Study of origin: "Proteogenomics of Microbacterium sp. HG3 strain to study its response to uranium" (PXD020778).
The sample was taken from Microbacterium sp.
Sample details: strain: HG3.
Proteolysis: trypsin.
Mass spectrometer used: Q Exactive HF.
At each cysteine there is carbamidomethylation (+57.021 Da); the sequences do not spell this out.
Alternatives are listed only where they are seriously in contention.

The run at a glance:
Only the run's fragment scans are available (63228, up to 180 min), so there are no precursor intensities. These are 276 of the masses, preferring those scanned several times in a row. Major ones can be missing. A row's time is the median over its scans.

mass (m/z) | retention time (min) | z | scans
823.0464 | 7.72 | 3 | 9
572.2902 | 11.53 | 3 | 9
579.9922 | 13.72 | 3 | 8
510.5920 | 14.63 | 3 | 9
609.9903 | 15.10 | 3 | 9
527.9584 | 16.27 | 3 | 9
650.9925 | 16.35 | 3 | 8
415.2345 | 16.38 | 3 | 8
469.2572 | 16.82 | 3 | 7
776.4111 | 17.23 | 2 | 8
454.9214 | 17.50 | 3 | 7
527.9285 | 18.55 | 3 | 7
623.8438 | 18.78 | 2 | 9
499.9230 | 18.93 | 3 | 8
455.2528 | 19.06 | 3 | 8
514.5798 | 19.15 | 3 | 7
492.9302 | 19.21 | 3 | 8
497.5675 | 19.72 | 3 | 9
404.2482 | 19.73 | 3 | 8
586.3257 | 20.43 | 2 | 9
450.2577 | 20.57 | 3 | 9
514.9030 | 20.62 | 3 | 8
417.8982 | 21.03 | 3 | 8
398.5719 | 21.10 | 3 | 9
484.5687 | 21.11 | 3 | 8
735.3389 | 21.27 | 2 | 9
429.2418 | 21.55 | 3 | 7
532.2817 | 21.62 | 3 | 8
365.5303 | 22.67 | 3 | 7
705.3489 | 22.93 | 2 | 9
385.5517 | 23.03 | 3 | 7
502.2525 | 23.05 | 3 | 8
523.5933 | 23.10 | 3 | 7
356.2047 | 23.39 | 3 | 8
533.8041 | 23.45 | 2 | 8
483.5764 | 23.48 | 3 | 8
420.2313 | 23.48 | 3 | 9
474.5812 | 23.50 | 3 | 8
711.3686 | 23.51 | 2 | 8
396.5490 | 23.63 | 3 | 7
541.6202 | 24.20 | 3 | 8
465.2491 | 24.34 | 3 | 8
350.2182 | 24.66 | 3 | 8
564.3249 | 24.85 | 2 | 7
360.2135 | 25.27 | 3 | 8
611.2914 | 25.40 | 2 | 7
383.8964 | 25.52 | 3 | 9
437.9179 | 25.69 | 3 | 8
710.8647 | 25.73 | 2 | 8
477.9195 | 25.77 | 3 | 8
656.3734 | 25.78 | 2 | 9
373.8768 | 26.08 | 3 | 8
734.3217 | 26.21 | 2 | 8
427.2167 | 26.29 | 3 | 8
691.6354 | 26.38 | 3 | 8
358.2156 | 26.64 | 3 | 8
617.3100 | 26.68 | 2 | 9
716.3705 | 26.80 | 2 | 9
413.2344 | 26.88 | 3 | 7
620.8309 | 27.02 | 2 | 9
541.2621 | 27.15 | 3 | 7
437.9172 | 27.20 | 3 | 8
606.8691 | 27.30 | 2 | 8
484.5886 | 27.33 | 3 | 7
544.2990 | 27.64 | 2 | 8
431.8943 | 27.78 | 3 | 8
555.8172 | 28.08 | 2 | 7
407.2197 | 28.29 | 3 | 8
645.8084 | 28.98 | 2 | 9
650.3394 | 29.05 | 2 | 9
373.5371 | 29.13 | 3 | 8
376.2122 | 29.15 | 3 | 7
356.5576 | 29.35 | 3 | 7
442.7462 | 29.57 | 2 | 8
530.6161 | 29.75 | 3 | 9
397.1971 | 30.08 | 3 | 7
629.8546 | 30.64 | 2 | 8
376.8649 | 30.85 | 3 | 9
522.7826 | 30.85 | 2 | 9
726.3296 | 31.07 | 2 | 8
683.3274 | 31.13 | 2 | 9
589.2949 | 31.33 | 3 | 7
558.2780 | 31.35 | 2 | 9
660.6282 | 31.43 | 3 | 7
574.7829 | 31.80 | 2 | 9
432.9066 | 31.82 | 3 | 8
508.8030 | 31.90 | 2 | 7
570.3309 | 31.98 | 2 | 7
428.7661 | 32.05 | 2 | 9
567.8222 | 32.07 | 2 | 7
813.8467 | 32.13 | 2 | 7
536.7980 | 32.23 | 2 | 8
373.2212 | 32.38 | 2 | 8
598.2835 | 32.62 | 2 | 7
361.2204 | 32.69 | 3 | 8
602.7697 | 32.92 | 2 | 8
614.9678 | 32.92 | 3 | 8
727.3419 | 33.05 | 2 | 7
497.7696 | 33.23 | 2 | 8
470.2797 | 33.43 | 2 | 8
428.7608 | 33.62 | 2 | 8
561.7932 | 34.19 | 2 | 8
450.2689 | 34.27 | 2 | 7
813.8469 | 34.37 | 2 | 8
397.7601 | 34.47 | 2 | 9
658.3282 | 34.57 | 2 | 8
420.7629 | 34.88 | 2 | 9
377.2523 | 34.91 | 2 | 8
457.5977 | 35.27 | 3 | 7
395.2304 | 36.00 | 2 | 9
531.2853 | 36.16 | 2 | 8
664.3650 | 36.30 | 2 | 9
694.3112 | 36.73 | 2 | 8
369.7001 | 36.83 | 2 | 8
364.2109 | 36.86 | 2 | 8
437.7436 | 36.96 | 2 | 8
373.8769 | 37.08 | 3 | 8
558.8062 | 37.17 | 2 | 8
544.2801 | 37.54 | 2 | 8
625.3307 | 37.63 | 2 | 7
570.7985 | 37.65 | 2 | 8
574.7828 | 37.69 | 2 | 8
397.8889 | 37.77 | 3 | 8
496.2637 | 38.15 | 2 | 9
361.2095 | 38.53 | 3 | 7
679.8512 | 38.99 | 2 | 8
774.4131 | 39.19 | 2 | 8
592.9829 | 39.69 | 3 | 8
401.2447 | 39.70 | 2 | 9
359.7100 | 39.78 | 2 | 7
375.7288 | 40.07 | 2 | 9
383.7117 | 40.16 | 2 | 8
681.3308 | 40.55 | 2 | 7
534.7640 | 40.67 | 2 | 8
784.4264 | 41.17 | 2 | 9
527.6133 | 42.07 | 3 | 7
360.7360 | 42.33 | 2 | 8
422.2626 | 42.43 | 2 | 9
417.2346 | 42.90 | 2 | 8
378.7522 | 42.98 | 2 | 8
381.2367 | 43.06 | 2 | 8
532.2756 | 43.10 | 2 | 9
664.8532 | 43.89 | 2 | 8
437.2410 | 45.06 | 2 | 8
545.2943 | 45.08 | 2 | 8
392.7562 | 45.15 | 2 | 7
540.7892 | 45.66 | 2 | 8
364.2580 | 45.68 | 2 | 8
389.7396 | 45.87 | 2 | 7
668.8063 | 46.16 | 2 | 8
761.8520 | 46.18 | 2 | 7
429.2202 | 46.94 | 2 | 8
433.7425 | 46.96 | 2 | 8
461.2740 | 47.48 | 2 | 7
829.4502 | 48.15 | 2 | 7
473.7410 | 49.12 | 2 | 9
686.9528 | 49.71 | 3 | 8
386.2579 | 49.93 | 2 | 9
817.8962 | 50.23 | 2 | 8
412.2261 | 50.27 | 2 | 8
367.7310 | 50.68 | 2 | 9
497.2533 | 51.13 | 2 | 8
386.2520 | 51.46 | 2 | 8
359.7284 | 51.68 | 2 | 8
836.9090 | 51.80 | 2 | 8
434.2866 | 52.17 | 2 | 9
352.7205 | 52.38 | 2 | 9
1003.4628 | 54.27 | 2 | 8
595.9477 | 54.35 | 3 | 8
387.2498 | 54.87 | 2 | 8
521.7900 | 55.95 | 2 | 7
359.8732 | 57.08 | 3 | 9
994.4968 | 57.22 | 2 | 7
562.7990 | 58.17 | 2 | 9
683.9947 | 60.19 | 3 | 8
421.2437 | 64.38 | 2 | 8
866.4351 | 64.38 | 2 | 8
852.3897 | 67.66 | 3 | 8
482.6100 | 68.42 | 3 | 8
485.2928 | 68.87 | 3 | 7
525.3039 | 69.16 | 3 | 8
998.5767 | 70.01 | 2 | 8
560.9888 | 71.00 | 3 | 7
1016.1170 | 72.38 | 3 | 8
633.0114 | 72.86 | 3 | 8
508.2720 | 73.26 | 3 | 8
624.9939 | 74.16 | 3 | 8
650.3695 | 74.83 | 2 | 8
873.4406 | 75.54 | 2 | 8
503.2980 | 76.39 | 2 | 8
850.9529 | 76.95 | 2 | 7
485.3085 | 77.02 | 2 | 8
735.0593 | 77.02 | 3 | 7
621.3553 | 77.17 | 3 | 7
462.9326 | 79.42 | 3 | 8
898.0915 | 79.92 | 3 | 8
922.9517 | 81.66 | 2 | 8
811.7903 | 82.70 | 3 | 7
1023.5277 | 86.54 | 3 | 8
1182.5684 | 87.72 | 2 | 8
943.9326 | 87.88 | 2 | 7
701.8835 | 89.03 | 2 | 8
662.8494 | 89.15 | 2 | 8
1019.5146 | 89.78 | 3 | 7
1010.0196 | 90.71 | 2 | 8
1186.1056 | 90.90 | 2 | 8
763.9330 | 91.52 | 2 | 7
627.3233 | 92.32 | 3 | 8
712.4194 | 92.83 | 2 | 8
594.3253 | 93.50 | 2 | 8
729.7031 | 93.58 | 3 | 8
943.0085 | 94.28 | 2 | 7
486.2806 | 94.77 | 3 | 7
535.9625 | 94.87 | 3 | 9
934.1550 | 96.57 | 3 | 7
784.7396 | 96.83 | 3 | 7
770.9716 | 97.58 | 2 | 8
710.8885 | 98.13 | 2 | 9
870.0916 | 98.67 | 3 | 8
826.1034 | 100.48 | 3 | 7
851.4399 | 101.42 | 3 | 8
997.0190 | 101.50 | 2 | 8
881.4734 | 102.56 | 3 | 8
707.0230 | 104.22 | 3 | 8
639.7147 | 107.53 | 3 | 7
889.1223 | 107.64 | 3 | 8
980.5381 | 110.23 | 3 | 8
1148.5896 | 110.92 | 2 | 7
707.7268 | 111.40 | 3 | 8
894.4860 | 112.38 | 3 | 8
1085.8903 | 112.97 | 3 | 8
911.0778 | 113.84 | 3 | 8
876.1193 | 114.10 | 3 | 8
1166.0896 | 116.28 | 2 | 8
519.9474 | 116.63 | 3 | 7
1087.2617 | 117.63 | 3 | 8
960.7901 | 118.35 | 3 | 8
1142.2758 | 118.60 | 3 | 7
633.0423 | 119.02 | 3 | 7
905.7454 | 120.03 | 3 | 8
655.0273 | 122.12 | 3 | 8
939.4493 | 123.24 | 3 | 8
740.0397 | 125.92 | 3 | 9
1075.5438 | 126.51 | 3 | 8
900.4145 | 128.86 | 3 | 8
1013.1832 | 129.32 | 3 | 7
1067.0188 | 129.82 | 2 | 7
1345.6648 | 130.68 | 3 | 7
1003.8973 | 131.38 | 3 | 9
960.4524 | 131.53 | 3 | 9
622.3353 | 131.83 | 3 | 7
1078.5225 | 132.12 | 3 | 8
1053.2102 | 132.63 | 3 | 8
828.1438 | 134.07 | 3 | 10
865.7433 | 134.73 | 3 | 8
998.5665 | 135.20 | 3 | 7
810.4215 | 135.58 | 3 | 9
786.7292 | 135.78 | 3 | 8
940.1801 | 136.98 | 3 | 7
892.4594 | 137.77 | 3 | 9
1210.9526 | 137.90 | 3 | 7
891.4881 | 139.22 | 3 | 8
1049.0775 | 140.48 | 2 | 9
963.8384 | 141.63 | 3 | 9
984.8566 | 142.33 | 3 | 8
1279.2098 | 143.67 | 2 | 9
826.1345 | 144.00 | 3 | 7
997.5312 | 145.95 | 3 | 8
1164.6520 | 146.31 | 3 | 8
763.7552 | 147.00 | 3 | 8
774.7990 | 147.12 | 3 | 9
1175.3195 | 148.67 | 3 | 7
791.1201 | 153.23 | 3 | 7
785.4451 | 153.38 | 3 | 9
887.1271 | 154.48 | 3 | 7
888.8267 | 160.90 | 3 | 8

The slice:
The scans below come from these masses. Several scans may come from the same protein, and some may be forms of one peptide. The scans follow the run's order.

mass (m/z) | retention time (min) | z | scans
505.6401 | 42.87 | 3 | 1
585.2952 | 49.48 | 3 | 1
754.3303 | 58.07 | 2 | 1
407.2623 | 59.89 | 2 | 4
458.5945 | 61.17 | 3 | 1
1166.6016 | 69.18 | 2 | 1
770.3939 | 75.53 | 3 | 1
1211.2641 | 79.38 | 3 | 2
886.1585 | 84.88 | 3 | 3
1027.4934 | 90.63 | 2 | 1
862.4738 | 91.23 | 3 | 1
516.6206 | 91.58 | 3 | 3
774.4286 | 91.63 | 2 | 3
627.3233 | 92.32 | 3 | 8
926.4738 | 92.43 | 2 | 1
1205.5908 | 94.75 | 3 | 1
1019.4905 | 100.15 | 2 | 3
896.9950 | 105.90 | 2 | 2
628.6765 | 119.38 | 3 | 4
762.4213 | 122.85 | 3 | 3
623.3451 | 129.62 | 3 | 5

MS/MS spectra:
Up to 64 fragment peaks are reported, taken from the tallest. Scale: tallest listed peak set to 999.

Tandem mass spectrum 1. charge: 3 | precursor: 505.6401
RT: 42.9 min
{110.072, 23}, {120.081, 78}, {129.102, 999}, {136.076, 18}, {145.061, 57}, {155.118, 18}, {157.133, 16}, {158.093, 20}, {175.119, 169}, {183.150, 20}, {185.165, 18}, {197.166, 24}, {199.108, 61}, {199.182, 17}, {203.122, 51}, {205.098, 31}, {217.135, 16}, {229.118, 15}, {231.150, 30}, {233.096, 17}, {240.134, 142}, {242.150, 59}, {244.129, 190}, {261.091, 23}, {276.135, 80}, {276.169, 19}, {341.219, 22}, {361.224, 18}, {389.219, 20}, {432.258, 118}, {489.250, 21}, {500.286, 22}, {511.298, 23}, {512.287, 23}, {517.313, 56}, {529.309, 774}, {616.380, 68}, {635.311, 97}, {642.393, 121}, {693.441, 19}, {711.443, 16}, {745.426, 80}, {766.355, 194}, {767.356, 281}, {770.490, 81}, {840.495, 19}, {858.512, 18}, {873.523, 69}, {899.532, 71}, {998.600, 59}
Hits:
1) KFGAIVEKLPSGIR, 0.99
Source protein: UDP-N-acetylglucosamine 1-carboxyvinyltransferase (murA, A0ACD4B1I0, Microbacterium maritypicum)
Peak identities: 175.119 y1+, 432.258 y4+, 529.309 y5+, 642.393 y6+, 770.490 y7+, 899.532 y8+, 998.600 y9+, 276.169 b2+, 517.313 b5+, 616.380 b6+, 745.426 b7+, 873.523 b8+, 158.093 y1-NH3+, 511.298 y5-H2O+, 512.287 y5-NH3+, 500.286 b5-NH3+, 145.061 internal SG, 205.098 internal FG, 229.118 internal VE, 242.150 internal GAI, 276.135 internal FGA, 341.219 internal GAIV, 389.219 internal FGAI, 120.081 imm F

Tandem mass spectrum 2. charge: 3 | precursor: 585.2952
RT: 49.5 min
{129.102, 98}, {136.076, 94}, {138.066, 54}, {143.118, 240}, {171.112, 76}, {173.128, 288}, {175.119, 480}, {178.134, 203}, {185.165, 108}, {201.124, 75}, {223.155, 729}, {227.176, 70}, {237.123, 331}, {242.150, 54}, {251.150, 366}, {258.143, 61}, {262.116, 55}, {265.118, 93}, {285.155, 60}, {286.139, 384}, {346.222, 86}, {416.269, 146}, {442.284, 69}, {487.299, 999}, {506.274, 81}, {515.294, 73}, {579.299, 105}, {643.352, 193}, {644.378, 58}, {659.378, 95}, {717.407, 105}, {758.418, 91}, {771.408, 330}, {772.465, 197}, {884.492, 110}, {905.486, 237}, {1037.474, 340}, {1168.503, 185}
Hits:
1) HRDLGIDDDMVAAAVR, 0.90
Peak identities: 175.119 y1+, 487.299 y5+, 717.407 y7+, 579.299 b5+, 1037.474 b9+, 1168.503 b10+, 242.150 internal VAA, 286.139 internal DLG

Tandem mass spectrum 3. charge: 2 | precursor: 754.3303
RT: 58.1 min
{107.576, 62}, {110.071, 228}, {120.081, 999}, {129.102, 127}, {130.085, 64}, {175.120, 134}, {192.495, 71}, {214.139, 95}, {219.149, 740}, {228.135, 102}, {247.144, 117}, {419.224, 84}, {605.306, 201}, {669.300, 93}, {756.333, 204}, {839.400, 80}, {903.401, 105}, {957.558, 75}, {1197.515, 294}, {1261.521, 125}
Hits:
1) FVGDDAFSPYSM(ox)R, 0.90
Peak identities: 175.120 y1+, 669.300 y5+, 756.333 y6+, 903.401 y7+, 1261.521 y11+, 247.144 b2+, 605.306 y5-CH4SO+, 839.400 y7-CH4SO+, 1197.515 y11-CH4SO+, 219.149 a2+, 120.081 imm F

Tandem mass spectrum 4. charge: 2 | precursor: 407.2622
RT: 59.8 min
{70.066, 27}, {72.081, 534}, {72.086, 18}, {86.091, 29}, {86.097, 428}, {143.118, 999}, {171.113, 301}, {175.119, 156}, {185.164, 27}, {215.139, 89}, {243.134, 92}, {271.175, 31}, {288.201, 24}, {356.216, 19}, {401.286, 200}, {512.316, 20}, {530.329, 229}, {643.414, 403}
Hits:
1) AVLELLR, 0.99
Source protein: Pilus assembly protein CpaE (MTE01_09600, A0A4Y3QIK5, Microbacterium testaceum)
Peak identities: 175.119 y1+, 288.201 y2+, 401.286 y3+, 530.329 y4+, 643.414 y5+, 171.113 b2+, 271.175 y2-NH3+, 512.316 y4-H2O+, 143.118 a2+, 215.139 internal LE-CO, 243.134 internal LE, 356.216 internal LEL, 72.081 imm V, 86.097 imm L/I

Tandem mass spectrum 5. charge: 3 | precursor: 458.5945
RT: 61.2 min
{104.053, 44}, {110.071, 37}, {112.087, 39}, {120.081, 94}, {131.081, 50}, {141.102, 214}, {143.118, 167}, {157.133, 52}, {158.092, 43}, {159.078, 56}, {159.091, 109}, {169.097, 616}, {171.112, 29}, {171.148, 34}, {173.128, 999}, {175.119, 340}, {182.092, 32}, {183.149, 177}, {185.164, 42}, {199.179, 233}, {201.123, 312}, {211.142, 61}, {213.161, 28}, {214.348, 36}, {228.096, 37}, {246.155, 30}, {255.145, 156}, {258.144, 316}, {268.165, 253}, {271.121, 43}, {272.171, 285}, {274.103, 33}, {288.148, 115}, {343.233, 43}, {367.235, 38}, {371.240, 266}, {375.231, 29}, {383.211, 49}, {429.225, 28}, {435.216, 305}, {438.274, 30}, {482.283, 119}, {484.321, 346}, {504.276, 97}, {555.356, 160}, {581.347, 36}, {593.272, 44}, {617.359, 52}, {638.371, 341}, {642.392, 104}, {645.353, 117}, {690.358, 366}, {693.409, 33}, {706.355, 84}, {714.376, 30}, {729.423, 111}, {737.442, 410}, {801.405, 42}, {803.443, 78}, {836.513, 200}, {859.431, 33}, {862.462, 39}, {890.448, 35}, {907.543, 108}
Hits:
1) MRFPLSSAIVPR, 0.99
Peak identities: 175.119 y1+, 272.171 y2+, 371.240 y3+, 484.321 y4+, 555.356 y5+, 642.392 y6+, 729.423 y7+, 288.148 b2+, 435.216 b3+, 645.353 b5+, 890.448 b8+, 158.092 y1-NH3+, 255.145 y2-NH3+, 271.121 b2-NH3+, 714.376 b6-H2O+, 801.405 b7-H2O+, 617.359 a5+, 862.462 a8+, 104.053 imm M, 112.087 imm R-NH3, 120.081 imm F
Probable co-eluting peptide: SLGLPAVVGVVHAR, charge 3, m/z 458.94; its peaks: 201.123 b2+, 246.155 y2+, 258.144 b3+, 383.211 y3+, 482.283 y4+, 581.347 y5+, 638.371 y6+, 737.442 y7+, 836.513 y8+, 907.543 y9+

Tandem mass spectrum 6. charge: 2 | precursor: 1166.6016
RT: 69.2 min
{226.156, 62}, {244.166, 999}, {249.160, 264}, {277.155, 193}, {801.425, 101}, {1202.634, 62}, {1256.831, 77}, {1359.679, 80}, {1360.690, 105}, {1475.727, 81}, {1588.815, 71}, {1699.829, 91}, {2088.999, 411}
Hits:
1) YILGPAELDGTAITDASAGRDPK via the M+1 peak, 0.60
Source protein: Protein translocase subunit SecD (secD, A0ACD4BAY9, Microbacterium maritypicum), if the peptide is right
Peak identities: 244.166 y2+, 801.425 y8+, 1359.679 y14+, 277.155 b2+, 226.156 y2-H2O+, 1699.829 y17-NH3+, 249.160 a2+, 1360.690 y14+ 13C

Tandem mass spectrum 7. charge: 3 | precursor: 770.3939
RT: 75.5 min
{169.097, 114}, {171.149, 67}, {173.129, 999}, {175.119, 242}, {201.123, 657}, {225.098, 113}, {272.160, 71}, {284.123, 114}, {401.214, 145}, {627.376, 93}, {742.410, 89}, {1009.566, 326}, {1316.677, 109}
Hits:
1) TVAPDAIGMHSGYPAVDLLPER, 0.90
Peak identities: 175.119 y1+, 401.214 y3+, 627.376 y5+, 742.410 y6+, 1009.566 y9+, 1316.677 y12+, 201.123 b2+, 272.160 b3+, 173.129 a2+, 169.097 internal AP, 225.098 internal HS, 284.123 internal APD

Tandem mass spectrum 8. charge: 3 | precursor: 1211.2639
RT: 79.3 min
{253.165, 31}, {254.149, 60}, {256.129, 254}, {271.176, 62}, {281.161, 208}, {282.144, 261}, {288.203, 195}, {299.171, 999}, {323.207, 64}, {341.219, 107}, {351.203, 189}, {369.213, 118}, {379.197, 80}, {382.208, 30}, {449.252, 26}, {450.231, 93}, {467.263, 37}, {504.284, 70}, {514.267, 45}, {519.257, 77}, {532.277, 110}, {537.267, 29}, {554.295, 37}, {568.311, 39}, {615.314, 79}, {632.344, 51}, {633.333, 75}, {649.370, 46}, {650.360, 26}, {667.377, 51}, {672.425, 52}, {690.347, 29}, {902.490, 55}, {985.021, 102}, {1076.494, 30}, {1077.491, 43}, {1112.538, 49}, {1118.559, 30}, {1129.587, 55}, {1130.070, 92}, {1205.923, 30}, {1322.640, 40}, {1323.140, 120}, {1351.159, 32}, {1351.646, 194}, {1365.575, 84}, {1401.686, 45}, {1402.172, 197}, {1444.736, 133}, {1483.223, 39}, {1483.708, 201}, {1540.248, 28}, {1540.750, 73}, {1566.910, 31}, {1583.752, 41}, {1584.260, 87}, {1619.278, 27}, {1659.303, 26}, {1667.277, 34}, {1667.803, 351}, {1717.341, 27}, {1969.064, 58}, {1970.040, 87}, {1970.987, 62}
Hits:
1) QAVPASIYTGPSSDSSDAPSRIPSAASETEALAELR, 0.90
Peak identities: 288.203 y2+, 902.490 y8+, 1118.559 y10+, 1444.736 y14+, 1969.064 y19+, 985.021 y19++, 1129.587 y22++, 1322.640 y26++, 1351.159 y27++, 1401.686 y28++, 1483.223 y29++, 1667.277 y33++, 299.171 b3+, 467.263 b5+, 554.295 b6+, 667.377 b7+, 281.161 b3-H2O+, 282.144 b3-NH3+, 379.197 b4-NH3+, 449.252 b5-H2O+, 450.231 b5-NH3+, 537.267 b6-NH3+, 649.370 b7-H2O+, 650.360 b7-NH3+, 271.176 a3+, 256.129 internal PAS, 369.213 internal PASI, 532.277 internal PASIY, 1323.140 y26++ 13C

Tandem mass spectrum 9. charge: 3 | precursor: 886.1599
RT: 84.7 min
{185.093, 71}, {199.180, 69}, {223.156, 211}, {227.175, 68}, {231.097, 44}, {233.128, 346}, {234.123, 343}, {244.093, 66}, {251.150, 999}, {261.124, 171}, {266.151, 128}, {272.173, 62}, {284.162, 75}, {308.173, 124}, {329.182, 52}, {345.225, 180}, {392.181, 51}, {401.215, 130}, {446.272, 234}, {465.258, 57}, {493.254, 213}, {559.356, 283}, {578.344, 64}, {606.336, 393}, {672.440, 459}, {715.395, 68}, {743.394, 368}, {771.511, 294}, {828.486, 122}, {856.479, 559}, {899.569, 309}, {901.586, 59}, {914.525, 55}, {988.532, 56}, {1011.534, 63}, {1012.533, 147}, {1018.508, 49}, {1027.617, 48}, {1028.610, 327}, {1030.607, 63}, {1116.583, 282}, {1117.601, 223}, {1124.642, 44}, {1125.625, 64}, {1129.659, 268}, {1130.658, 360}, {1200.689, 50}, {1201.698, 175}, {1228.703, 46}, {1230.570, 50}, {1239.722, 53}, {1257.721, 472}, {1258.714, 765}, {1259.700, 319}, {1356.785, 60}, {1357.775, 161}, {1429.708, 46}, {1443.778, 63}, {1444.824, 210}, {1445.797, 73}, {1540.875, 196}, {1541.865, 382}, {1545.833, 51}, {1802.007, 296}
Hits:
1) LHGANIHLPYPSVGATEQVLLTAVR, 0.99
Source protein: UDP-N-acetylglucosamine 1-carboxyvinyltransferase (murA, A0ACD4B1I0, Microbacterium maritypicum)
Peak identities: 345.225 y3+, 446.272 y4+, 559.356 y5+, 672.440 y6+, 771.511 y7+, 899.569 y8+, 1028.610 y9+, 1129.659 y10+, 1200.689 y11+, 1257.721 y12+, 1356.785 y13+, 1540.875 y15+, 251.150 b2+, 308.173 b3+, 493.254 b5+, 606.336 b6+, 743.394 b7+, 856.479 b8+, 223.156 a2+, 465.258 a5+, 578.344 a6+, 828.486 a8+, 185.093 internal PS, 199.180 internal LL-CO, 227.175 internal LL, 231.097 internal TE, 233.128 internal PY-CO, 261.124 internal PY, 266.151 internal PSV-H2O, 284.162 internal PSV, 329.182 internal VGAT, 1130.658 y10+ 13C

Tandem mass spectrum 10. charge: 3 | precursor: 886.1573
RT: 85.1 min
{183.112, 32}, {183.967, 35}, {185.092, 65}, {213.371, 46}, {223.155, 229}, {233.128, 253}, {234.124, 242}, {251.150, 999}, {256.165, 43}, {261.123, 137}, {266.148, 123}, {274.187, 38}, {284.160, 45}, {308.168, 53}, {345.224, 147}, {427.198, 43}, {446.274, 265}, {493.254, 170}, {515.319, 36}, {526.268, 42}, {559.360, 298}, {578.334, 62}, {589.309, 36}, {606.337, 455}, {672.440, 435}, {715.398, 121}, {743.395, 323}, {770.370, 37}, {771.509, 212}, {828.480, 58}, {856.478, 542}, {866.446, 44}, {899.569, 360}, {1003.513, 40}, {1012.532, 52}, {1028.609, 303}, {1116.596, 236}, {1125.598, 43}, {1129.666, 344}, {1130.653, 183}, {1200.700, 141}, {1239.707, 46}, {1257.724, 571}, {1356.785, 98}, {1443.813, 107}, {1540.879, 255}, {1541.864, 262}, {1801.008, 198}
The same precursor as scan 9 and at about the same time. Recurring here: that scan's y7+, y8+, y9+, y10+, y11+, y12+, y13+ and y15+.
Hits:
1) LHGANIHLPYPSVGATEQVLLTAVR, 0.99
Source protein: UDP-N-acetylglucosamine 1-carboxyvinyltransferase (murA, A0ACD4B1I0, Microbacterium maritypicum)
Peak identities: 274.187 y2+, 345.224 y3+, 446.274 y4+, 559.360 y5+, 672.440 y6+, 771.509 y7+, 899.569 y8+, 1028.609 y9+, 1129.666 y10+, 1200.700 y11+, 1257.724 y12+, 1356.785 y13+, 1443.813 y14+, 1540.879 y15+, 1801.008 y17+, 251.150 b2+, 308.168 b3+, 493.254 b5+, 606.337 b6+, 743.395 b7+, 856.478 b8+, 1116.596 b10+, 1239.707 y12-H2O+, 589.309 b6-NH3+, 223.155 a2+, 715.398 a7+, 828.480 a8+, 185.092 internal PS, 233.128 internal PY-CO, 261.123 internal PY, 266.148 internal PSV-H2O, 284.160 internal PSV

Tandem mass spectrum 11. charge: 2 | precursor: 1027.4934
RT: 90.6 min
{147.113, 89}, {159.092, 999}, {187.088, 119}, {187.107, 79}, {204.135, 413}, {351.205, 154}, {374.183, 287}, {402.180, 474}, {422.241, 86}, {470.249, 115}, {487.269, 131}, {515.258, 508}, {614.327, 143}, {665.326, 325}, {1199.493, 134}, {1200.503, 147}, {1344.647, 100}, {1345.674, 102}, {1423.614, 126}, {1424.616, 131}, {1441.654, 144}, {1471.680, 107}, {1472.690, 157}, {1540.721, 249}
Hits:
1) SGAWLVQLTM(ox)NGDGADAFGK, 0.90
Source protein: Protein translocase subunit SecD (secD, A0ACD4BAY9, Microbacterium maritypicum)
Peak identities: 147.113 y1+, 204.135 y2+, 351.205 y3+, 422.241 y4+, 665.326 y7+, 1199.493 y12+, 402.180 b4+, 515.258 b5+, 614.327 b6+, 187.107 y2-NH3+, 1423.614 y14-NH3+, 374.183 a4+, 487.269 a5+, 159.092 imm W, 1200.503 y12+ 13C, 1424.616 y14-NH3+ 13C

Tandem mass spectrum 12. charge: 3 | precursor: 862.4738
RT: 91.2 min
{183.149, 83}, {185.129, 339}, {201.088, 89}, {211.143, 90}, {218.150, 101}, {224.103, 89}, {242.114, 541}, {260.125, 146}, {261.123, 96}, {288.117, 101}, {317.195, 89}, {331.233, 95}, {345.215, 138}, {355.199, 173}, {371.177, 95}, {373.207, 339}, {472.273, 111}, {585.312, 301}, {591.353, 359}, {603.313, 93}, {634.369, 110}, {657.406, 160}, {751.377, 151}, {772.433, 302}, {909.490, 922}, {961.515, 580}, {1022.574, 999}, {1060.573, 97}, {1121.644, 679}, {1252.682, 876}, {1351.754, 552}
Hits:
1) LASEALADAVGRGEAIVPLCPYIAK via the M+1 peak, 0.90
Peak identities: 218.150 y2+, 331.233 y3+, 591.353 y5+, 751.377 y6+, 961.515 y8+, 1060.573 y9+, 185.129 b2+

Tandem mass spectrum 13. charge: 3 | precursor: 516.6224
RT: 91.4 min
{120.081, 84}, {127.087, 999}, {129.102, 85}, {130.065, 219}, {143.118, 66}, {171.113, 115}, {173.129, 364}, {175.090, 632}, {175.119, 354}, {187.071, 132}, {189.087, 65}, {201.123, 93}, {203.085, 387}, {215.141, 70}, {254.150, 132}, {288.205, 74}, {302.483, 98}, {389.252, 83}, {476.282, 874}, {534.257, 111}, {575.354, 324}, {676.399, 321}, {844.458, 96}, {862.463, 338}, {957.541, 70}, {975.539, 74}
Hits:
1) AMVASLLGETVSTLR, 0.99
Source protein: UDP-N-acetylglucosamine 1-carboxyvinyltransferase (murA, A0ACD4B1I0, Microbacterium maritypicum)
Peak identities: 175.119 y1+, 288.205 y2+, 389.252 y3+, 476.282 y4+, 575.354 y5+, 676.399 y6+, 862.463 y8+, 975.539 y9+, 203.085 b2+, 844.458 y8-H2O+, 957.541 y9-H2O+, 175.090 a2+, 143.118 internal VA-CO, 171.113 internal VA, 173.129 internal SL-CO, 187.071 internal GE, 189.087 internal ST, 201.123 internal SL, 215.141 internal TL

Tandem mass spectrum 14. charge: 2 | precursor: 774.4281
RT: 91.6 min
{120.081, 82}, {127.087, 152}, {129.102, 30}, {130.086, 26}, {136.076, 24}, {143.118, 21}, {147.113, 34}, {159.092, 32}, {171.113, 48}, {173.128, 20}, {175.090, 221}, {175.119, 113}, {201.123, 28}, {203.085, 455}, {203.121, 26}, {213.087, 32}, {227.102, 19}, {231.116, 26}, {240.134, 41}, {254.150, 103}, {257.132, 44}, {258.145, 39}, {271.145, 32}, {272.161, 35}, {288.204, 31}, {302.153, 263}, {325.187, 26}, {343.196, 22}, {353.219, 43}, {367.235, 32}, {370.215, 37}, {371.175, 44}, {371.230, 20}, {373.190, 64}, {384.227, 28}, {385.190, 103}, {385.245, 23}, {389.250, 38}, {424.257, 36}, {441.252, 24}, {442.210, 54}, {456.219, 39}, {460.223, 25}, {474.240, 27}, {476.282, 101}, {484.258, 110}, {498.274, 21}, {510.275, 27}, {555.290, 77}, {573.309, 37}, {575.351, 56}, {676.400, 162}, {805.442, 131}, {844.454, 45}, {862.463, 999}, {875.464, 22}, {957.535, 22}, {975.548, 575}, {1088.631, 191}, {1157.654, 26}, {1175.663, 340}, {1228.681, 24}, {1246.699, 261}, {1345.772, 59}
The same neutral mass as scan 13, at another charge and at about the same time. The peaks in common include scan 13's y1+, y2+, y3+, y4+, y5+, y6+, y8+ and y9+.
Hits:
1) AMVASLLGETVSTLR, 0.99
Source protein: UDP-N-acetylglucosamine 1-carboxyvinyltransferase (murA, A0ACD4B1I0, Microbacterium maritypicum)
Peak identities: 175.119 y1+, 288.204 y2+, 389.250 y3+, 476.282 y4+, 575.351 y5+, 676.400 y6+, 805.442 y7+, 862.463 y8+, 975.548 y9+, 1088.631 y10+, 1175.663 y11+, 1246.699 y12+, 1345.772 y13+, 203.085 b2+, 302.153 b3+, 373.190 b4+, 460.223 b5+, 573.309 b6+, 844.454 y8-H2O+, 957.535 y9-H2O+, 1157.654 y11-H2O+, 1228.681 y12-H2O+, 442.210 b5-H2O+, 555.290 b6-H2O+, 175.090 a2+, 143.118 internal VA-CO, 171.113 internal VA, 173.128 internal SL-CO, 201.123 internal SL, 203.121 internal MV-CO, 231.116 internal MV, 240.134 internal VAS-H2O, 254.150 internal ASL-H2O, 258.145 internal VAS, 272.161 internal ASL, 371.230 internal VASL, 385.245 internal ASLL

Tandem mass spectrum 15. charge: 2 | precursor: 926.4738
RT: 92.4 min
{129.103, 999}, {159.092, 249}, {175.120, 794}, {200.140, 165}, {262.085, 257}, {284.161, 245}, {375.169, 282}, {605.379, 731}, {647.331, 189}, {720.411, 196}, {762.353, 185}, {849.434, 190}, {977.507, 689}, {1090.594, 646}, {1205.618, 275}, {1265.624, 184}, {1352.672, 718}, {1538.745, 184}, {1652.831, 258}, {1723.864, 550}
Hits:
1) KAGGWFDIQEDGILFR, 0.99
Source protein: UDP-N-acetylglucosamine 1-carboxyvinyltransferase (murA, A0ACD4B1I0, Microbacterium maritypicum)
Peak identities: 175.120 y1+, 605.379 y5+, 720.411 y6+, 849.434 y7+, 977.507 y8+, 1090.594 y9+, 1205.618 y10+, 1352.672 y11+, 1538.745 y12+, 1652.831 y14+, 1723.864 y15+, 200.140 b2+, 647.331 b6+, 762.353 b7+, 159.092 imm W

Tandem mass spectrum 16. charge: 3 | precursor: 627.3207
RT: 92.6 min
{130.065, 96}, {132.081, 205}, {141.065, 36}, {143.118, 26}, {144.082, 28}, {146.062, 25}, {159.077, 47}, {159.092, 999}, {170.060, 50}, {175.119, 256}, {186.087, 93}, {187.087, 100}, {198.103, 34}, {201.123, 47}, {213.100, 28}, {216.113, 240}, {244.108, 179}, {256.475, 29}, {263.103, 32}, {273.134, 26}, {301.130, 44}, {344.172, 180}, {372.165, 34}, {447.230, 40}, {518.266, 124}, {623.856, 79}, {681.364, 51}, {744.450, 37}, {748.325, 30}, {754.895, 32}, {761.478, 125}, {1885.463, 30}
Hits:
1) AGGWFDIQEDGILFRR, 0.90
Source protein: UDP-N-acetylglucosamine 1-carboxyvinyltransferase (murA, A0ACD4B1I0, Microbacterium maritypicum)
Peak identities: 175.119 y1+, 761.478 y6+, 623.856 y10++, 681.364 y11++, 754.895 y12++, 186.087 b3+, 372.165 b4+, 744.450 y6-NH3+, 344.172 a4+, 216.113 internal GW-CO, 244.108 internal GW, 263.103 internal FD, 301.130 internal GGW, 159.092 imm W

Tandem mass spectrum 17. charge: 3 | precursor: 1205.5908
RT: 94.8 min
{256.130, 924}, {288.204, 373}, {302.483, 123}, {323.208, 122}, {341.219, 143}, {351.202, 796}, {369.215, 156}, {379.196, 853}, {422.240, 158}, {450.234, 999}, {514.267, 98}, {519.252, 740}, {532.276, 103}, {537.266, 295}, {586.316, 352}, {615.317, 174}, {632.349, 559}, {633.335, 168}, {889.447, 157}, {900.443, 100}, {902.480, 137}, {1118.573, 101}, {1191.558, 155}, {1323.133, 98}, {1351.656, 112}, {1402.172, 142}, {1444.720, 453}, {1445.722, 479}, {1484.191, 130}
Compared with scan 8, the neutral mass is about 17.02 Da lighter. The peaks in common include that scan's y2+, y8+, y10+ and y14+. Moved by the same mass: that scan's b5+ to 450.234, b6+ to 537.266.
Hits:
1) (pyro)-QAVPASIYTGPSSDSSDAPSRIPSAASETEALAELR, 0.60
Peak identities: 288.204 y2+, 902.480 y8+, 1118.573 y10+, 1444.720 y14+, 379.196 b4+, 450.234 b5+, 537.266 b6+, 519.252 b6-H2O+, 632.349 b7-H2O+, 633.335 b7-NH3+, 351.202 a4+, 422.240 a5+, 256.130 internal PAS, 369.215 internal PASI, 532.276 internal PASIY, 1445.722 y14+ 13C

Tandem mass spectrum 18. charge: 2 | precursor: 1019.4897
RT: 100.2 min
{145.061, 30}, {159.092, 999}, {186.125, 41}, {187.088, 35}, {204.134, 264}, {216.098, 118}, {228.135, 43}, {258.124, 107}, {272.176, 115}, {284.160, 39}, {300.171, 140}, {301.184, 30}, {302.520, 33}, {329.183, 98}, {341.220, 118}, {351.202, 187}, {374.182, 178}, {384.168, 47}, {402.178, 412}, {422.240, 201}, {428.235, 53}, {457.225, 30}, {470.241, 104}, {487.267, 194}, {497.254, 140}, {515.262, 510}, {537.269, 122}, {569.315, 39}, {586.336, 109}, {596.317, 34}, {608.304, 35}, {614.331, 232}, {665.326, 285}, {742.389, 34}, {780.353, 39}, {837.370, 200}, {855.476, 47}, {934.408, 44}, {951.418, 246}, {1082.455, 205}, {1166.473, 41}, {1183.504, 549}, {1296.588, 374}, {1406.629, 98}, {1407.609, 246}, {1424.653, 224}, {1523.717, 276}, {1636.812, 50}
Relative to scan 11, the neutral mass is about 16.01 Da lighter. Shared peaks include that scan's b4+, b5+, b6+, y2+, y3+, y4+ and y7+. Shifted by that mass: scan 11's y12+ to 1183.504.
Hits:
1) SGAWLVQLTMNGDGADAFGK, 0.99
Source protein: Protein translocase subunit SecD (secD, A0ACD4BAY9, Microbacterium maritypicum)
Peak identities: 204.134 y2+, 351.202 y3+, 422.240 y4+, 537.269 y5+, 608.304 y6+, 665.326 y7+, 780.353 y8+, 837.370 y9+, 951.418 y10+, 1082.455 y11+, 1183.504 y12+, 1296.588 y13+, 1424.653 y14+, 1523.717 y15+, 1636.812 y16+, 145.061 b2+, 216.098 b3+, 402.178 b4+, 515.262 b5+, 614.331 b6+, 742.389 b7+, 855.476 b8+, 186.125 y2-H2O+, 1166.473 y12-NH3+, 1406.629 y14-H2O+, 384.168 b4-H2O+, 497.254 b5-H2O+, 596.317 b6-H2O+, 374.182 a4+, 487.267 a5+, 586.336 a6+, 228.135 internal VQ, 258.124 internal AW, 272.176 internal WL-CO, 300.171 internal WL, 341.220 internal LVQ, 159.092 imm W

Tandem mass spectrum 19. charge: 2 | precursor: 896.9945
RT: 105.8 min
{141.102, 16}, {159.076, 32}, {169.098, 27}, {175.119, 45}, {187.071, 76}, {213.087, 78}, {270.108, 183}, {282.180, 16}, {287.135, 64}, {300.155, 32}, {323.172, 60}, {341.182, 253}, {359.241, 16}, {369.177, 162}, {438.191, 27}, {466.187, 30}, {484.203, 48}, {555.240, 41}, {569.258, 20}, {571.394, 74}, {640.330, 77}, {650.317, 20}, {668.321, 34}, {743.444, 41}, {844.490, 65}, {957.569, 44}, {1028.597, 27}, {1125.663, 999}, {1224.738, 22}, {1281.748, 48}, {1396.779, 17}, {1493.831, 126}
Hits:
1) DALPDGVPALTGDVLAIR, 0.99
Source protein: UDP-N-acetylglucosamine 1-carboxyvinyltransferase (murA, A0ACD4B1I0, Microbacterium maritypicum)
Peak identities: 175.119 y1+, 359.241 y3+, 571.394 y5+, 743.444 y7+, 844.490 y8+, 957.569 y9+, 1028.597 y10+, 1125.663 y11+, 1224.738 y12+, 1281.748 y13+, 1396.779 y14+, 1493.831 y15+, 187.071 b2+, 300.155 b3+, 569.258 b6+, 668.321 b7+, 650.317 b7-H2O+, 159.076 a2+, 640.330 a7+, 141.102 internal PA-CO, 169.098 internal PA, 213.087 internal PD, 270.108 internal PDG, 282.180 internal ALP, 369.177 internal PDGV

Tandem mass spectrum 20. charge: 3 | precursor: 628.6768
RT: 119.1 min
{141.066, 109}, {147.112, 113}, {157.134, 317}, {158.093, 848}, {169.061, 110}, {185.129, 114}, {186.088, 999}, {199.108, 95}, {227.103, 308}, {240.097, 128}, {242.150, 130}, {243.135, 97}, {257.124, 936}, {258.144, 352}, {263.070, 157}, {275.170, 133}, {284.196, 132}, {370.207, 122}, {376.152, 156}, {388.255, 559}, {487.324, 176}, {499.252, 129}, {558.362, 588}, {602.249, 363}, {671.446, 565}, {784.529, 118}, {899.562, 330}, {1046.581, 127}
Hits:
1) NAAIEPEIM(ox)DLIAVLQK, 0.99
Source protein: UDP-N-acetylglucosamine 1-carboxyvinyltransferase (murA, A0ACD4B1I0, Microbacterium maritypicum)
Peak identities: 147.112 y1+, 275.170 y2+, 388.255 y3+, 487.324 y4+, 558.362 y5+, 671.446 y6+, 784.529 y7+, 899.562 y8+, 1046.581 y9+, 186.088 b2+, 257.124 b3+, 370.207 b4+, 499.252 b5+, 258.144 y2-NH3+, 169.061 b2-NH3+, 240.097 b3-NH3+, 158.093 a2+, 157.134 internal AI-CO, 185.129 internal AI, 199.108 internal EP-CO, 227.103 internal EP, 242.150 internal LQ, 243.135 internal IE, 263.070 internal M(ox)D, 284.196 internal IAV, 376.152 internal IM(ox)D, 602.249 internal PEIM(ox)D

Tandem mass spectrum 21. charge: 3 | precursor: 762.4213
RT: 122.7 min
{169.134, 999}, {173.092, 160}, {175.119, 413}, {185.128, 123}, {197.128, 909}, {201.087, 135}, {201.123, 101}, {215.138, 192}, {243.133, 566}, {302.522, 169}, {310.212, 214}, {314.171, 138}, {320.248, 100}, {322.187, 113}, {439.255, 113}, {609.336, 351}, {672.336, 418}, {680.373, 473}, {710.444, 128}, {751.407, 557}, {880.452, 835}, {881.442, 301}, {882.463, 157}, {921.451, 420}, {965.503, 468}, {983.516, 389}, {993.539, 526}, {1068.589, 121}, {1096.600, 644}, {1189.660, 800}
Hits:
1) ALDRTDPLTLPVLEAASSLFR, 0.99
Peak identities: 175.119 y1+, 322.187 y2+, 609.336 y5+, 680.373 y6+, 751.407 y7+, 880.452 y8+, 993.539 y9+, 1189.660 y11+, 185.128 b2+, 672.336 b6+, 882.463 b8+, 983.516 b9+, 1096.600 b10+, 965.503 b9-H2O+, 169.134 internal PV-CO, 173.092 internal EA-CO, 197.128 internal PV, 201.087 internal EA, 201.123 internal SL, 215.138 internal LT, 243.133 internal LE, 310.212 internal LPV, 314.171 internal LEA, 439.255 internal PVLE

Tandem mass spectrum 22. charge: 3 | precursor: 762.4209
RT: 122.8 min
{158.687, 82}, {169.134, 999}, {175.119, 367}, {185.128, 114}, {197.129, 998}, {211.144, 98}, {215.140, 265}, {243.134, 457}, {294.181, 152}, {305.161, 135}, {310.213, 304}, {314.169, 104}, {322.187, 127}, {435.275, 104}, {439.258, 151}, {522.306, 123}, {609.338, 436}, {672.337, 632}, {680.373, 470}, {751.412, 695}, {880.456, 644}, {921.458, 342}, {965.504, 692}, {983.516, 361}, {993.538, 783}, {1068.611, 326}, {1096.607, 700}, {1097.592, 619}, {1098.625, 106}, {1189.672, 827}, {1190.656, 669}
The same precursor as scan 21 and at about the same time. The peaks in common include that scan's y1+, y2+, y5+, y6+, y7+, y8+, y9+ and y11+.
Hits:
1) ALDRTDPLTLPVLEAASSLFR, 0.99
Peak identities: 175.119 y1+, 322.187 y2+, 435.275 y3+, 522.306 y4+, 609.338 y5+, 680.373 y6+, 751.412 y7+, 880.456 y8+, 993.538 y9+, 1189.672 y11+, 185.128 b2+, 672.337 b6+, 983.516 b9+, 1096.607 b10+, 305.161 y2-NH3+, 1098.625 y20-H2O++, 965.504 b9-H2O+, 1068.611 a10+, 169.134 internal PV-CO, 197.129 internal PV, 211.144 internal PL, 215.140 internal LT, 243.134 internal LE, 310.213 internal LPV, 439.258 internal PVLE

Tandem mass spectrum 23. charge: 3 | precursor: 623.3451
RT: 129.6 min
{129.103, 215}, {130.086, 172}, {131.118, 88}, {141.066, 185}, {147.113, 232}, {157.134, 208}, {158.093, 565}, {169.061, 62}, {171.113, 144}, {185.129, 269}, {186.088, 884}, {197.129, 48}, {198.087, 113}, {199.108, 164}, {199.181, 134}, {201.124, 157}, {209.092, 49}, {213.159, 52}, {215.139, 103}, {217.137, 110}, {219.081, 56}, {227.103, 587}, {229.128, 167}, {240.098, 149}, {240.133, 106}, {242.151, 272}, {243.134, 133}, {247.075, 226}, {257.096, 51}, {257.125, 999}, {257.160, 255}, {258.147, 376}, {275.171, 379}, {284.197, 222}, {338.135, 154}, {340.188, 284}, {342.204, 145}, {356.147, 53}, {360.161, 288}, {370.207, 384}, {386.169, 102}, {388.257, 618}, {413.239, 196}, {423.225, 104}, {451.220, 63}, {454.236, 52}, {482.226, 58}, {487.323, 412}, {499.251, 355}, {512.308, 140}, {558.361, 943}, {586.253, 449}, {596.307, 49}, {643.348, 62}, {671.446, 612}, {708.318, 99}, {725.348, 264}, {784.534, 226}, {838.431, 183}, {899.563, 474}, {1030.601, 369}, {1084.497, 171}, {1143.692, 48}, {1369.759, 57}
Relative to scan 20, this peptide measures about 16.00 Da lighter. Recurring here: that scan's y1+, y2+, y3+, y4+, y5+, y6+, y7+ and y8+. Shifted by that mass: that scan's y9+ to 1030.601.
Hits:
1) NAAIEPEIMDLIAVLQK, 0.99
Source protein: UDP-N-acetylglucosamine 1-carboxyvinyltransferase (murA, A0ACD4B1I0, Microbacterium maritypicum)
Peak identities: 147.113 y1+, 275.171 y2+, 388.257 y3+, 487.323 y4+, 558.361 y5+, 671.446 y6+, 784.534 y7+, 899.563 y8+, 1030.601 y9+, 1143.692 y10+, 186.088 b2+, 257.125 b3+, 370.207 b4+, 499.251 b5+, 596.307 b6+, 725.348 b7+, 838.431 b8+, 1084.497 b10+, 129.103 y1-H2O+, 130.086 y1-NH3+, 257.160 y2-H2O+, 258.147 y2-NH3+, 169.061 b2-NH3+, 240.098 b3-NH3+, 482.226 b5-NH3+, 708.318 b7-NH3+, 158.093 a2+, 229.128 a3+, 157.134 internal AI-CO, 171.113 internal AV, 185.129 internal AI, 199.108 internal EP-CO, 209.092 internal EP-H2O, 213.159 internal VL, 215.139 internal IE-CO, 219.081 internal MD-CO, 227.103 internal EP, 242.151 internal LQ, 243.134 internal IE, 247.075 internal MD, 284.197 internal IAV, 338.135 internal EPE-H2O, 340.188 internal IEP, 342.204 internal DLI, 356.147 internal EPE, 360.161 internal IMD, 413.239 internal DLIA, 586.253 internal PEIMD

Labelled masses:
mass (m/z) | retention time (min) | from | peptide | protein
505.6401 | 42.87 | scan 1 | KFGAIVEKLPSGIR | murA
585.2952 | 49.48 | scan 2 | HRDLGIDDDMVAAAVR | -
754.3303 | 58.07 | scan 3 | FVGDDAFSPYSM(ox)R | -
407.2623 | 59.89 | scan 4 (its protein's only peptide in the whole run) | AVLELLR | Pilus assembly protein CpaE (A0A4Y3QIK5) (rests on one peptide)
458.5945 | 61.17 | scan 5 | MRFPLSSAIVPR | -
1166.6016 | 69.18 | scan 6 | YILGPAELDGTAITDASAGRDPK via the M+1 peak (uncertain) | secD, if the peptide is right
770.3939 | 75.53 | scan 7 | TVAPDAIGMHSGYPAVDLLPER | -
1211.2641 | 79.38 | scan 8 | QAVPASIYTGPSSDSSDAPSRIPSAASETEALAELR | -
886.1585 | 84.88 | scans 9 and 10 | LHGANIHLPYPSVGATEQVLLTAVR | murA
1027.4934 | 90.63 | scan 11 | SGAWLVQLTM(ox)NGDGADAFGK | secD
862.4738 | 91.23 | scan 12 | LASEALADAVGRGEAIVPLCPYIAK via the M+1 peak | -
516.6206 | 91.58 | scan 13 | AMVASLLGETVSTLR | murA
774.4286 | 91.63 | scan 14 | AMVASLLGETVSTLR | murA
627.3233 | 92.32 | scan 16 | AGGWFDIQEDGILFRR | murA
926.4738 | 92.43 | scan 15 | KAGGWFDIQEDGILFR | murA
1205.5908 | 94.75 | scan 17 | (pyro)-QAVPASIYTGPSSDSSDAPSRIPSAASETEALAELR (uncertain) | -
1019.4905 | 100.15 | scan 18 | SGAWLVQLTMNGDGADAFGK | secD
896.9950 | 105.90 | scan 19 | DALPDGVPALTGDVLAIR | murA
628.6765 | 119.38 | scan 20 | NAAIEPEIM(ox)DLIAVLQK | murA
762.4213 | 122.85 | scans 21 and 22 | ALDRTDPLTLPVLEAASSLFR | -
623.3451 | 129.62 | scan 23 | NAAIEPEIMDLIAVLQK | murA

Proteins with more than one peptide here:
- Scans 1, 9, 10, 13, 14, 15, 16, 19, 20 and 23: 7 peptides of UDP-N-acetylglucosamine 1-carboxyvinyltransferase (murA, A0ACD4B1I0, Microbacterium maritypicum). These scans cover residues 7-24, 45-59, 153-166, 174-198, 207-223 and 291-307 of its 455 residues.